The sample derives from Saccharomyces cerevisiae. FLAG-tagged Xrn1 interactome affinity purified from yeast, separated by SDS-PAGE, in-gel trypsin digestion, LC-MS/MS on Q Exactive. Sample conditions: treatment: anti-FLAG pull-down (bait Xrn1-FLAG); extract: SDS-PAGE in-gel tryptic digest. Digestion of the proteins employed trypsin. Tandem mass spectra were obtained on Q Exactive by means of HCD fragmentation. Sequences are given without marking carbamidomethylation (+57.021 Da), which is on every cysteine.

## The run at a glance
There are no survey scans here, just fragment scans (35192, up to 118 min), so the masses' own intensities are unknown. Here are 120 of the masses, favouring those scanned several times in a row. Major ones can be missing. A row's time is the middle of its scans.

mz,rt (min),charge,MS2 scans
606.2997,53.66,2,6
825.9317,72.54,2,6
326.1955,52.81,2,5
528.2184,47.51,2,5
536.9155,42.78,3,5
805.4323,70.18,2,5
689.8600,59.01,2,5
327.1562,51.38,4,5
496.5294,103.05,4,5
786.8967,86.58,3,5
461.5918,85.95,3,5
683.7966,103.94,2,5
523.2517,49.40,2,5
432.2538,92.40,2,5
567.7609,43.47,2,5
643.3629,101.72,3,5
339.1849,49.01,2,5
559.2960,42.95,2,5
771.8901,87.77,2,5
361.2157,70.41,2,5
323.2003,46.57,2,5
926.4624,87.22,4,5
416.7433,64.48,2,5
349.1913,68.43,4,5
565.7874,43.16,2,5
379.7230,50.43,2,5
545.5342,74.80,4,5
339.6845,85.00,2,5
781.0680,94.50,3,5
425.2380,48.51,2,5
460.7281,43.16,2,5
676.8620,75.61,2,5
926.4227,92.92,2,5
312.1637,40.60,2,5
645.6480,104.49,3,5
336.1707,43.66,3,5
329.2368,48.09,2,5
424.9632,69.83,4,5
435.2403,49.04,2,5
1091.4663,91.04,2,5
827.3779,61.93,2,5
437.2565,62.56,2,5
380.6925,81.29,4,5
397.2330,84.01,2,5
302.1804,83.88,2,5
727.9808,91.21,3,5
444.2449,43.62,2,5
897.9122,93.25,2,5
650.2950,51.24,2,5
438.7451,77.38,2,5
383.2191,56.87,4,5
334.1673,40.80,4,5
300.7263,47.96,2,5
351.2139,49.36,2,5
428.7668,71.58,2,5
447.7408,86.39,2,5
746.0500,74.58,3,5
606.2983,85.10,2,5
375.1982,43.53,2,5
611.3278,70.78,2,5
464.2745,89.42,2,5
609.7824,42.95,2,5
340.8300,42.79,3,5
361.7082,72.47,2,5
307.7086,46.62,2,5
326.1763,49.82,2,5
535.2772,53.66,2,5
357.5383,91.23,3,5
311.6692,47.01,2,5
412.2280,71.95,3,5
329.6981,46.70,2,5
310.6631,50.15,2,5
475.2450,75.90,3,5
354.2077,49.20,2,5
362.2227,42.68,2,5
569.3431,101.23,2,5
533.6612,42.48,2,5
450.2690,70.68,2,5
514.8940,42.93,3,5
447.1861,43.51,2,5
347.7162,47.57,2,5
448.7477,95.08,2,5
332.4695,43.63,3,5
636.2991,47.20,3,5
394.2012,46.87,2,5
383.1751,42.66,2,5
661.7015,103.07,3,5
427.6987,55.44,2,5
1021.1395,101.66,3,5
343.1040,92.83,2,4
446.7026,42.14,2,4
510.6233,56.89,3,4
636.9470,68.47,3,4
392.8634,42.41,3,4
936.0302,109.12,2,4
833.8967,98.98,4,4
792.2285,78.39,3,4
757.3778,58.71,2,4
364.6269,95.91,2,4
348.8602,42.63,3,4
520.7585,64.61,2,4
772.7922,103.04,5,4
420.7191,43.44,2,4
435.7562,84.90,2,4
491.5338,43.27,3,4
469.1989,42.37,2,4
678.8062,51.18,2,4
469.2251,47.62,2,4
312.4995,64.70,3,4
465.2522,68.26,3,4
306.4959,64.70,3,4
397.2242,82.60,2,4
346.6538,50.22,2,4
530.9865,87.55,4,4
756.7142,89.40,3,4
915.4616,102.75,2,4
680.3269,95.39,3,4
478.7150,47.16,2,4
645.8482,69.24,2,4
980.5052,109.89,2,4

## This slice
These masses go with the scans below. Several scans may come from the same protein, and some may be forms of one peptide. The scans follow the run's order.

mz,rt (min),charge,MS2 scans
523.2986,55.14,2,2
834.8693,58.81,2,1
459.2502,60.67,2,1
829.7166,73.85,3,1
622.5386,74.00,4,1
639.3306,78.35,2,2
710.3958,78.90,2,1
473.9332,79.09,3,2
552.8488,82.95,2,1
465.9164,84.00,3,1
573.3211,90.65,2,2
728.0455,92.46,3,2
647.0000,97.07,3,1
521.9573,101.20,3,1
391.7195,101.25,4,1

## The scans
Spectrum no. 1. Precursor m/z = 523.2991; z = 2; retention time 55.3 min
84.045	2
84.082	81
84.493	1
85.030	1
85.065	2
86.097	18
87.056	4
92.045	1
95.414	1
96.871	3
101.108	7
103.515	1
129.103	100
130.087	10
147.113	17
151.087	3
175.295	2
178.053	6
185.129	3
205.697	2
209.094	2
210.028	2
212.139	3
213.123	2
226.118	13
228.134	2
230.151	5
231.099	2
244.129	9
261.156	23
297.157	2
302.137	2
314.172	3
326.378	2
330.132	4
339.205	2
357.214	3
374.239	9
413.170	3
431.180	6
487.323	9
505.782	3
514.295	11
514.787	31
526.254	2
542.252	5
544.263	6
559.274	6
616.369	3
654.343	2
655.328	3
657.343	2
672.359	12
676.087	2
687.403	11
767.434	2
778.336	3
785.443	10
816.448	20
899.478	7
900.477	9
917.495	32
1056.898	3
Peak identities: Imm-E-H2O (84.045) | Imm-K-NH3 (84.082) | Imm-L/I (86.097) | Imm-N (87.056) | a1 (101.108) | y1-H2O (129.103) | y1-NH3 (130.087) | y1 (147.113) | b2-H2O (212.139) | b2-NH3 (213.123) | int. LN (228.134) | b2 (230.151) | int. TE (231.099) | y2-NH3 (244.129) | y2 (261.156) | int. TEA (302.137) | int. AEI (314.172) | int. EAE (330.132) | y3-NH3 (357.214) | y3 (374.239) | int. TEAE (431.180) | y4 (487.323) | parent-H2O 2+ (514.295) | parent-NH3 2+ (514.787) | b5-NH3 (542.252) | b5 (559.274) | y5 (616.369) | b6-H2O (654.343) | b6-NH3 (655.328) | b6 (672.359) | y6 (687.403) | b7-H2O (767.434) | b7 (785.443) | y7 (816.448) | b8 (899.478) | y8-NH3 (900.477) | y8 (917.495)
Best hit: KTEAEILNK - confident

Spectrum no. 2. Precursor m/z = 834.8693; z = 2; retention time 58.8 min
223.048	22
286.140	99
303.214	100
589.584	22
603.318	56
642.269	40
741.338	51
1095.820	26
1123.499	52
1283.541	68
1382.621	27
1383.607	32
Peak identities: b3 (286.140) | y2 (303.214) | y6 (603.318) | y11 2+ (642.269) | y13 2+ (741.338) | y10 (1123.499) | y11 (1283.541)
Best hit: ADVVCCTCVGAGDKR as its M+1 isotope - probable

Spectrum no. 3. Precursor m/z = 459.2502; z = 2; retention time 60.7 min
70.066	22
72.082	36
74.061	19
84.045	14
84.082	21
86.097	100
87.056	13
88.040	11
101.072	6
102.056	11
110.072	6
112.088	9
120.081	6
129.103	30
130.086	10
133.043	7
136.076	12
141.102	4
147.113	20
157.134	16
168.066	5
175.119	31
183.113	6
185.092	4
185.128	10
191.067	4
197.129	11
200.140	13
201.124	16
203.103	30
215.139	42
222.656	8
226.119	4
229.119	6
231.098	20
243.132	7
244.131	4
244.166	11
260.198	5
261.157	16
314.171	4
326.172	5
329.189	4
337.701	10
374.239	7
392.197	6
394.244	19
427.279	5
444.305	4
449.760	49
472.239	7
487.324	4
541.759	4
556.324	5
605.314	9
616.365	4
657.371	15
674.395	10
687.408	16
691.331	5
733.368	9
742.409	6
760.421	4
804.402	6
Compared with scan 1, the neutral mass is about 128.10 Da lighter. The peaks in common include that scan's y1, y2, y3, y4, y5 and y6.
Peak identities: a1 (74.061) | Imm-E-H2O (84.045) | Imm-K-NH3 (84.082) | Imm-L/I (86.097) | Imm-N (87.056) | Imm-E (102.056) | y1-H2O (129.103) | y1-NH3 (130.086) | y1 (147.113) | a2 (203.103) | b2 (231.098) | y2-NH3 (244.131) | y4 2+ (244.166) | y2 (261.157) | int. AEI (314.171) | y3 (374.239) | y4 (487.324) | y5 (616.365) | y6 (687.408)
Best hit: TEAEILNK - confident

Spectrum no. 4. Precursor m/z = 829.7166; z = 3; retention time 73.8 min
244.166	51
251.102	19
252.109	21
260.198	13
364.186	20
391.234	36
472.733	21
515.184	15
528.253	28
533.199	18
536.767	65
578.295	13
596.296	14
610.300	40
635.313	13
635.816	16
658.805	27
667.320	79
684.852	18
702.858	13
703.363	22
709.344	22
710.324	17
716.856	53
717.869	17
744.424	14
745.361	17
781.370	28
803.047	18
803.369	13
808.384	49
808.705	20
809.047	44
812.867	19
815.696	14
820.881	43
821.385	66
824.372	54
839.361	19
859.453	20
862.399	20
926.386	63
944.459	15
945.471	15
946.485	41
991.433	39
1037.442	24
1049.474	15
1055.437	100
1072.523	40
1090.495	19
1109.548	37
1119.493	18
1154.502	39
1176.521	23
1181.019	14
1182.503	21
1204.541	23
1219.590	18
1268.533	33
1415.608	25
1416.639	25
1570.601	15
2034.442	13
Peak identities: y2 (244.166) | y3 (391.234) | b8 2+ (472.733) | b9-NH3 2+ (528.253) | b9 2+ (536.767) | b10 2+ (610.300) | b11-NH3 2+ (658.805) | b11 2+ (667.320) | y6 (710.324) | b12 2+ (716.856) | b13 2+ (781.370) | parent-CH4SO 3+ (808.384) | y7 (839.361) | y8-CH4SO (862.399) | y8 (926.386) | b8 (944.459) | b17 2+ (991.433) | y9 (1055.437) | b9 (1072.523) | y10 (1154.502) | y11-CH4SO (1204.541) | b10 (1219.590) | y11 (1268.533) | y12 (1415.608)
Best hit: KTERPM[+15.9949]NAQFNVESEM[+15.9949]GDFPK - confident

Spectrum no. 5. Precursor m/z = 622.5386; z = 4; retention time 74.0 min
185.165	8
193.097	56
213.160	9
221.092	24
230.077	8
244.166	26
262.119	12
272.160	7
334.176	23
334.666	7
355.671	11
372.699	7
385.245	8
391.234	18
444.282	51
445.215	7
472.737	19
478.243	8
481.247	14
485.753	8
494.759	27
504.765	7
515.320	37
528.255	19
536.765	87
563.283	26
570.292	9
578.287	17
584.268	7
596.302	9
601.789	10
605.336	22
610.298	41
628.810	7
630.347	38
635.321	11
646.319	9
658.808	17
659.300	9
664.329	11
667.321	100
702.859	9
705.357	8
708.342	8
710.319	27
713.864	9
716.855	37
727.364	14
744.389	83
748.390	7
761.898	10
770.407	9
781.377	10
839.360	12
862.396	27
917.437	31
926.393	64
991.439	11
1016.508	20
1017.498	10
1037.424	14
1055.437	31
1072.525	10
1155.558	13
The same neutral mass as scan 4, in a different charge state and at about the same time. The peaks in common include scan 4's b13 2+, b17 2+, y2, y3, y6, y7, y8 and y9.
Peak identities: y2 (244.166) | int. FN (262.119) | y3 (391.234) | b11 3+ (445.215) | b8 2+ (472.737) | b12 3+ (478.243) | b9-NH3 2+ (528.255) | b9 2+ (536.765) | y5 (563.283) | b10-NH3 2+ (601.789) | b10 2+ (610.298) | y6-CH4SO (646.319) | b11-NH3 2+ (658.808) | b11 2+ (667.321) | b12-NH3 2+ (708.342) | y6 (710.319) | b12 2+ (716.855) | b13 2+ (781.377) | y7 (839.360) | y8-CH4SO (862.396) | y8 (926.393) | b17 2+ (991.439) | y9-H2O (1037.424) | y9 (1055.437) | b9 (1072.525)
Best hit: KTERPM[+15.9949]NAQFNVESEM[+15.9949]GDFPK - confident

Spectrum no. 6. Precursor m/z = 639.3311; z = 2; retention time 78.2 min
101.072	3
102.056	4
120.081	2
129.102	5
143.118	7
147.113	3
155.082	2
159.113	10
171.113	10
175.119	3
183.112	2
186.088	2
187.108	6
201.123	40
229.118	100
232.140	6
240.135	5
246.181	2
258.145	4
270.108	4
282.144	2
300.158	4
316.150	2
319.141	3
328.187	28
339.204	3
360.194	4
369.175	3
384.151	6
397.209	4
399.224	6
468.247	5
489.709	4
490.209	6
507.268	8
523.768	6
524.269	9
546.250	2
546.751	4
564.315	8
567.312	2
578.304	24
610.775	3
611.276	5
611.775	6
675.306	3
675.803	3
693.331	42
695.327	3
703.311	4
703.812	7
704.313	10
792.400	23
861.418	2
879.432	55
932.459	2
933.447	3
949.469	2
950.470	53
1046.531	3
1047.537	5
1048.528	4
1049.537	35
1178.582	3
Peak identities: Imm-Q (101.072) | Imm-E (102.056) | Imm-F (120.081) | int. VA-CO (143.118) | int. SV-CO (159.113) | int. VA (171.113) | y1 (175.119) | int. QG (186.088) | int. SV (187.108) | a2 (201.123) | b2 (229.118) | y2 (232.140) | int. VAS-H2O (240.135) | int. VAS (258.145) | int. EVA-H2O (282.144) | int. EVA (300.158) | b3 (328.187) | b4 (399.224) | b5-H2O (468.247) | y4 (507.268) | b6-H2O (567.312) | y5 (578.304) | y6 (693.331) | y7 (792.400) | y8-H2O (861.418) | y8 (879.432) | y9-H2O (932.459) | y9-NH3 (933.447) | y9 (950.470) | y10 (1049.537) | y11 (1178.582)
Best hit: VEVASVDAFQGR - confident

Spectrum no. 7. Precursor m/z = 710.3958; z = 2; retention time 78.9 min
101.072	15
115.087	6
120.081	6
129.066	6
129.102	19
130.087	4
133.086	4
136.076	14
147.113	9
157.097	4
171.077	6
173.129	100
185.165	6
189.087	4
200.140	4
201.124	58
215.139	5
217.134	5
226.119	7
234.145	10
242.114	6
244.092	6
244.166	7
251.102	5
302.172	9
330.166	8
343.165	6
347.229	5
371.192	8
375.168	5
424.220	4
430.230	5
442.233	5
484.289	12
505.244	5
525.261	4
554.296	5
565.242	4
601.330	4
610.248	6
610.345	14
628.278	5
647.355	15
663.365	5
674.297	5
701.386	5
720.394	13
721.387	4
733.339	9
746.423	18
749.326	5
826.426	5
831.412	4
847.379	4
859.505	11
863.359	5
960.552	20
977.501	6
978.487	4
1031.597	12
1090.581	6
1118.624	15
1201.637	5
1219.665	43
Peak identities: y1-H2O (129.102) | y1-NH3 (130.087) | Imm-Y (136.076) | y1 (147.113) | int. TS-H2O (171.077) | a2 (173.129) | int. TS (189.087) | b2 (201.124) | int. TI (215.139) | y2 (234.145) | b3 (302.172) | y3 (347.229) | b4-H2O (371.192) | b5-H2O (442.233) | y4 (484.289) | y11-H2O 2+ (601.330) | y11 2+ (610.345) | y5 (647.355) | parent-H2O 2+ (701.386) | y6 (746.423) | y7 (859.505) | y8 (960.552) | y9 (1031.597) | y10 (1118.624) | y11 (1219.665)
Best hit: TVTSATIVYHLSK - confident

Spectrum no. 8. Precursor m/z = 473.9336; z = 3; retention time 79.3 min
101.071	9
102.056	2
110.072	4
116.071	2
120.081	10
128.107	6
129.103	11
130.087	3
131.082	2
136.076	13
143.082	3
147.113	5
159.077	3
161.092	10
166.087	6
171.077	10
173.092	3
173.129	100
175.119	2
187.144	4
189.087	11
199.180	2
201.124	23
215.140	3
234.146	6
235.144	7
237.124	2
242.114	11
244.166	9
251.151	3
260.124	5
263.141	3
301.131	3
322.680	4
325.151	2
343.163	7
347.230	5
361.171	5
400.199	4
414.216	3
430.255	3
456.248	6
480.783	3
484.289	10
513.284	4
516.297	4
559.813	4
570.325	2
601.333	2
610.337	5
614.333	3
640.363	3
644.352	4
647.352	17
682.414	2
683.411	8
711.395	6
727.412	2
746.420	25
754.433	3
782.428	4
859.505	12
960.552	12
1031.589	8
Same neutral mass as scan 7, in a different charge state and at about the same time. The peaks in common include scan 7's y3, y4, y5, y6, y7, y8, y9 and y11 2+.
Peak identities: Imm-H (110.072) | y1-H2O (129.103) | y1-NH3 (130.087) | int. SA-CO (131.082) | Imm-Y (136.076) | y1 (147.113) | int. SA (159.077) | int. TS-CO (161.092) | int. TS-H2O (171.077) | int. AT (173.092) | a2 (173.129) | int. TI-CO (187.144) | int. TS (189.087) | b2 (201.124) | int. TI (215.140) | y2 (234.146) | int. VY-CO (235.144) | int. TSA-H2O (242.114) | int. HL (251.151) | int. TSA (260.124) | int. VY (263.141) | int. YH (301.131) | y3 (347.230) | int. TSAT (361.171) | int. VYH (400.199) | int. YHL (414.216) | y7 2+ (430.255) | y8 2+ (480.783) | y4 (484.289) | int. IVYH (513.284) | y9 2+ (516.297) | y10 2+ (559.813) | y11-H2O 2+ (601.333) | y11 2+ (610.337) | y5 (647.352) | y6 (746.420) | y7 (859.505) | y8 (960.552) | y9 (1031.589)
Best hit: TVTSATIVYHLSK - confident

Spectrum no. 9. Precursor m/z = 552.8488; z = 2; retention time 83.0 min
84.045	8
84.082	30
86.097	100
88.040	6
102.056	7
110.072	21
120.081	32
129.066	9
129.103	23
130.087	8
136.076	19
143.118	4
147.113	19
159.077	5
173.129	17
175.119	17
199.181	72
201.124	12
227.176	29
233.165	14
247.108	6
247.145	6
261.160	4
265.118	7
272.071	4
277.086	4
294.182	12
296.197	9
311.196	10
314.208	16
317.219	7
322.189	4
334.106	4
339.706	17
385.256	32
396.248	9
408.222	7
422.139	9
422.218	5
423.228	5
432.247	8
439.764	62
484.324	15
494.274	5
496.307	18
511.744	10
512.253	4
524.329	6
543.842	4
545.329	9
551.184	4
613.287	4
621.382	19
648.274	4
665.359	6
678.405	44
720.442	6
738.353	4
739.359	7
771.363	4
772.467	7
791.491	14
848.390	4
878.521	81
Peak identities: Imm-L/I (86.097) | Imm-H (110.072) | int. IS-CO (173.129) | y1 (175.119) | a2 (199.181) | int. IS (201.124) | b2 (227.176) | b3-H2O (296.197) | y5 2+ (311.196) | b3 (314.208) | y6 2+ (339.706) | y3 (385.256) | y7 2+ (396.248) | y8 2+ (439.764) | y4 (484.324) | y9 2+ (496.307) | parent-H2O 2+ (543.842) | y6 (678.405) | b7 (720.442) | y7 (791.491) | y8 (878.521)
Best hit: LISLGHVPIR - confident
Probably co-isolated: DAM[+15.9949]NLLDGIK [z=2] - y1 (147.113) | y3 (317.219) | b3 (334.106) | y4 (432.247) | y5 (545.329)

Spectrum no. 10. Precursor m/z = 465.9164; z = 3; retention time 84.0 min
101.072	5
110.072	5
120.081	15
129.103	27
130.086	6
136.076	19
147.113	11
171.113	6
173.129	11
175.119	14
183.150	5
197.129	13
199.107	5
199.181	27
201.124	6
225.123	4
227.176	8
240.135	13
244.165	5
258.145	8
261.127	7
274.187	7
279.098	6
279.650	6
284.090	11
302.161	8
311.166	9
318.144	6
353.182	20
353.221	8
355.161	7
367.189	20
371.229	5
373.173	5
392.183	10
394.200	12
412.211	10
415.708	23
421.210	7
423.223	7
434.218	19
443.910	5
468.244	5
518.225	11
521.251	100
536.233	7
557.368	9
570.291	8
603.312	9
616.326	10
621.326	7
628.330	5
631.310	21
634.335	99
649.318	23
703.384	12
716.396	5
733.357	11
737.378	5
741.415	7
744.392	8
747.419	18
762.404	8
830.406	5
Peak identities: Imm-Y (136.076) | int. LS-CO (173.129) | y1 (175.119) | int. II-CO (199.181) | int. LS (201.124) | int. II (227.176) | b2-H2O (240.135) | b2 (258.145) | y4 2+ (261.127) | y2 (274.187) | int. DY (279.098) | b3-H2O (355.161) | b3 (373.173) | int. DYI (392.183) | y3 (434.218) | b4-H2O (518.225) | y4 (521.251) | b4 (536.233) | y5-H2O (616.326) | a5 (621.326) | b5-H2O (631.310) | y5 (634.335) | b5 (649.318) | b6-H2O (744.392) | y6 (747.419) | b6 (762.404)
Best hit: EKDYIILSCVR - confident

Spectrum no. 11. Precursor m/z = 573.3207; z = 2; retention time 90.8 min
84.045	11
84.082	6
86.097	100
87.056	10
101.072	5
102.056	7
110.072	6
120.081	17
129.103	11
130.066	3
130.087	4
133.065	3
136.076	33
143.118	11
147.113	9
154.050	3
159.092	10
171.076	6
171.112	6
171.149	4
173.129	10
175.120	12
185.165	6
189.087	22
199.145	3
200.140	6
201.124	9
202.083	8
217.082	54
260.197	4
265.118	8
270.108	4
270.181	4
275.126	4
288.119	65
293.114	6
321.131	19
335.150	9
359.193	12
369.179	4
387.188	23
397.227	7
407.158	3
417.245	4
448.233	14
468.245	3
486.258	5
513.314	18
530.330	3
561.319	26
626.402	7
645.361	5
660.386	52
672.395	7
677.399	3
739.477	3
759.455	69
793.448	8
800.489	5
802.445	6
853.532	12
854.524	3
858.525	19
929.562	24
Peak identities: Imm-E-H2O (84.045) | Imm-L/I (86.097) | Imm-E (102.056) | int. AV-CO (143.118) | int. AV (171.112) | int. VV-CO (171.149) | y1 (175.120) | a2 (189.087) | int. VV (199.145) | b2 (217.082) | b3-H2O (270.108) | int. AVV (270.181) | b3 (288.119) | y2 (335.150) | a4 (359.193) | b4-H2O (369.179) | b4 (387.188) | y3 (448.233) | b5-H2O (468.245) | b5 (486.258) | y4 (561.319) | y5 (660.386) | y6 (759.455) | y7 (858.525) | y8 (929.562)
Best hit: SEAVVVLLCR - confident

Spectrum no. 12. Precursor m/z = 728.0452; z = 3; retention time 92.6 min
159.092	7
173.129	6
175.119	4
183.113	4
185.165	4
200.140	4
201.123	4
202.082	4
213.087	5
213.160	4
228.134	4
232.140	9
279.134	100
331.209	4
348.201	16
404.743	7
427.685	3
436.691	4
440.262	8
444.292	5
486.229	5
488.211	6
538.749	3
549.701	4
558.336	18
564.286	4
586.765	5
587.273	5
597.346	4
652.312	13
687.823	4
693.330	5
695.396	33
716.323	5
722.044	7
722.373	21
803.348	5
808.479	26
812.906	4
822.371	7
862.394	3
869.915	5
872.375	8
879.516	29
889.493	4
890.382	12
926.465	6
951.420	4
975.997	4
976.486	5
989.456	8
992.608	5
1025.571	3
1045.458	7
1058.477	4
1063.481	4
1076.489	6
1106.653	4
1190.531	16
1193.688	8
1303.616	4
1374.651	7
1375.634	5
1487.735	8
Peak identities: y1 (175.119) | int. LV-CO (185.165) | int. NL-CO (200.140) | int. SN (202.082) | int. LV (213.160) | int. NL (228.134) | y2 (232.140) | y3 (331.209) | y6 2+ (348.201) | y7 2+ (404.743) | b8-H2O 2+ (436.691) | y8 2+ (440.262) | y4 (444.292) | b9-H2O 2+ (486.229) | b4 (488.211) | b10 2+ (538.749) | y5 (558.336) | b11-H2O 2+ (586.765) | b5 (587.273) | y11 2+ (597.346) | b12 2+ (652.312) | b13 2+ (687.823) | y6 (695.396) | b6 (716.323) | parent-H2O 3+ (722.044) | parent-NH3 3+ (722.373) | b7 (803.348) | y7 (808.479) | b15 2+ (812.906) | a8 (862.394) | b16 2+ (869.915) | b8-H2O (872.375) | y8 (879.516) | b8 (890.382) | b17 2+ (926.465) | b18 2+ (975.997) | b9 (989.456) | y9 (992.608) | b10-H2O (1058.477) | b10 (1076.489) | y10 (1106.653) | b11 (1190.531) | y11 (1193.688) | b12 (1303.616) | b13 (1374.651) | b14 (1487.735)
Best hit: SREDVESSVSNLALHNLVGR - confident

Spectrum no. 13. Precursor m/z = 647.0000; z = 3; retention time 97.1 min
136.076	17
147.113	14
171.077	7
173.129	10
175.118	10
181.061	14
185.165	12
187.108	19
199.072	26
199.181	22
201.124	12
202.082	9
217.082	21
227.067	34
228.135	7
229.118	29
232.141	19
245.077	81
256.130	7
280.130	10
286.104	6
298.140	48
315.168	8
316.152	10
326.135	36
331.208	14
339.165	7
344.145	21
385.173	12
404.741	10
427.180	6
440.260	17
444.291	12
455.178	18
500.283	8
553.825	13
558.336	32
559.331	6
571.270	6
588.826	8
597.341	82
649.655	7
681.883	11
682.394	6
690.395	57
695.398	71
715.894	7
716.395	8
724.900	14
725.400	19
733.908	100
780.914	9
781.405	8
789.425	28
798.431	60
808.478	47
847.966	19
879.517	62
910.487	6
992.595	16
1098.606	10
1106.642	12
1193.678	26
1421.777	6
Against scan 12, the neutral mass is about 243.14 Da lighter. Shared peaks include that scan's y7, y7 2+, y8, y8 2+, y9, y10, y11 and y11 2+. Moved by the same mass: that scan's b4 to 245.077 (b2 here), b5 to 344.145 (b3 here).
Peak identities: y1 (175.118) | int. SV (187.108) | int. VE-CO (201.124) | int. SN (202.082) | a2 (217.082) | b2-H2O (227.067) | int. NL (228.135) | int. VE (229.118) | y2 (232.141) | b2 (245.077) | int. SNL (315.168) | a3 (316.152) | b3-H2O (326.135) | y3 (331.208) | b3 (344.145) | y7 2+ (404.741) | y8 2+ (440.260) | y4 (444.291) | b4-H2O (455.178) | y10 2+ (553.825) | y5 (558.336) | y11-NH3 2+ (588.826) | y11 2+ (597.341) | y13-NH3 2+ (681.883) | y13 2+ (690.395) | y6 (695.398) | y14-H2O 2+ (724.900) | y14-NH3 2+ (725.400) | y14 2+ (733.908) | y15-H2O 2+ (789.425) | y15 2+ (798.431) | y7 (808.478) | y16 2+ (847.966) | y8 (879.517) | y9 (992.595) | y10 (1106.642) | y11 (1193.678)
Best hit: EDVESSVSNLALHNLVGR - confident

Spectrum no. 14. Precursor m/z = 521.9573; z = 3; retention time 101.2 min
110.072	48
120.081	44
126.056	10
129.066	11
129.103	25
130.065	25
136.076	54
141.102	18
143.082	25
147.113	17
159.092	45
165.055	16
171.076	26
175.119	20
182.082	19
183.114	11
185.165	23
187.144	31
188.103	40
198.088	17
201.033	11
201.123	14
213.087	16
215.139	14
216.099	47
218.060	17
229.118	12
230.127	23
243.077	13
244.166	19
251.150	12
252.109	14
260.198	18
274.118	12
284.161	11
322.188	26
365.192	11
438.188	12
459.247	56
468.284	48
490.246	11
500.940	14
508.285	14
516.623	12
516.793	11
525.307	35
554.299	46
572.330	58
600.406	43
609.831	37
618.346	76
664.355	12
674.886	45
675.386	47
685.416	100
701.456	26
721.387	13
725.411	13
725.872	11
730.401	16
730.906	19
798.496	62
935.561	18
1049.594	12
Peak identities: Imm-H (110.072) | Imm-F (120.081) | Imm-W (159.092) | y1 (175.119) | int. TL-CO (187.144) | a2 (188.103) | b2-H2O (198.088) | int. TL (215.139) | b2 (216.099) | y3 2+ (230.127) | int. HL (251.150) | int. NH (252.109) | y2 (322.188) | int. NHL (365.192) | int. WNH (438.188) | y3 (459.247) | y7 2+ (468.284) | y8-NH3 2+ (516.793) | y8 2+ (525.307) | y4 (572.330) | y9-NH3 2+ (609.831) | y9 2+ (618.346) | y10 2+ (674.886) | y10 2+ iso1 (675.386) | y5 (685.416) | y11 2+ (725.411) | y6 (798.496) | y7 (935.561) | y8 (1049.594)
Best hit: NTLWNHLLIHFR - confident

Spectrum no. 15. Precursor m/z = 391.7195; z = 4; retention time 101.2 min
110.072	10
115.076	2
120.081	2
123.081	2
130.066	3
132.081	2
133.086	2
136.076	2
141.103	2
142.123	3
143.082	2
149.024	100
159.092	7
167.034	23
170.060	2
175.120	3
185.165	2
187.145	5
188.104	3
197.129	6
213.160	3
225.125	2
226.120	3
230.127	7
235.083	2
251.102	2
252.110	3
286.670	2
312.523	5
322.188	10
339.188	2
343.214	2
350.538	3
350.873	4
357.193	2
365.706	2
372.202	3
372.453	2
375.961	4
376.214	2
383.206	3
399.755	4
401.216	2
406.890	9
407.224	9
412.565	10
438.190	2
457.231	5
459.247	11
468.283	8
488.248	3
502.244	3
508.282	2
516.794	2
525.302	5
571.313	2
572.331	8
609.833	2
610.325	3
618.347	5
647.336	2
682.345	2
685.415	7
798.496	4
The same neutral mass as scan 14, in a different charge state and at about the same time. Recurring here: scan 14's y3, y3 2+, y4, y5, y6, y7 2+, y8 2+ and y9 2+.
Peak identities: Imm-H (110.072) | Imm-F (120.081) | Imm-W (159.092) | y1 (175.120) | a2 (188.104) | y3 2+ (230.127) | y4 2+ (286.670) | y7 3+ (312.523) | y2 (322.188) | y5 2+ (343.214) | y8 3+ (350.538) | int. TLW-H2O (383.206) | y6 2+ (399.755) | int. TLW (401.216) | y9 3+ (412.565) | int. WNH (438.190) | y3 (459.247) | y7 2+ (468.283) | y8-NH3 2+ (516.794) | y8 2+ (525.302) | y4 (572.331) | y9-NH3 2+ (609.833) | y9 2+ (618.347) | y5 (685.415) | y6 (798.496)
Best hit: NTLWNHLLIHFR - confident

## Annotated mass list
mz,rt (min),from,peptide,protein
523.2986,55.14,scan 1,KTEAEILNK,NAM7
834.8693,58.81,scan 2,ADVVCCTCVGAGDKR as its M+1 isotope,NAM7
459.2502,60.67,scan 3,TEAEILNK,NAM7
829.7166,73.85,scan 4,KTERPM[+15.9949]NAQFNVESEM[+15.9949]GDFPK,NAM7
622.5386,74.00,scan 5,KTERPM[+15.9949]NAQFNVESEM[+15.9949]GDFPK,NAM7
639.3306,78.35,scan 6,VEVASVDAFQGR,NAM7
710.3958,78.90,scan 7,TVTSATIVYHLSK,NAM7
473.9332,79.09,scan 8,TVTSATIVYHLSK,NAM7
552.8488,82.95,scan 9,LISLGHVPIR,NAM7
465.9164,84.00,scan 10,EKDYIILSCVR,NAM7
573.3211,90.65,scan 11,SEAVVVLLCR,NAM7
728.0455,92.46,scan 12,SREDVESSVSNLALHNLVGR,NAM7
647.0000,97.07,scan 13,EDVESSVSNLALHNLVGR,NAM7
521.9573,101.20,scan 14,NTLWNHLLIHFR,NAM7
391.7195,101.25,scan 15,NTLWNHLLIHFR,NAM7

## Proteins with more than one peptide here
- Scans 1, 2, 3, 4, 5, 6, 7, 8, 9, 10, 11, 12, 13, 14 and 15: 12 peptides of ATP-dependent helicase NAM7 (NAM7, P30771). These scans cover residues 140-149, 437-449, 486-505, 538-561, 624-633, 757-779, 818-829 and 856-876 of its 971 residues.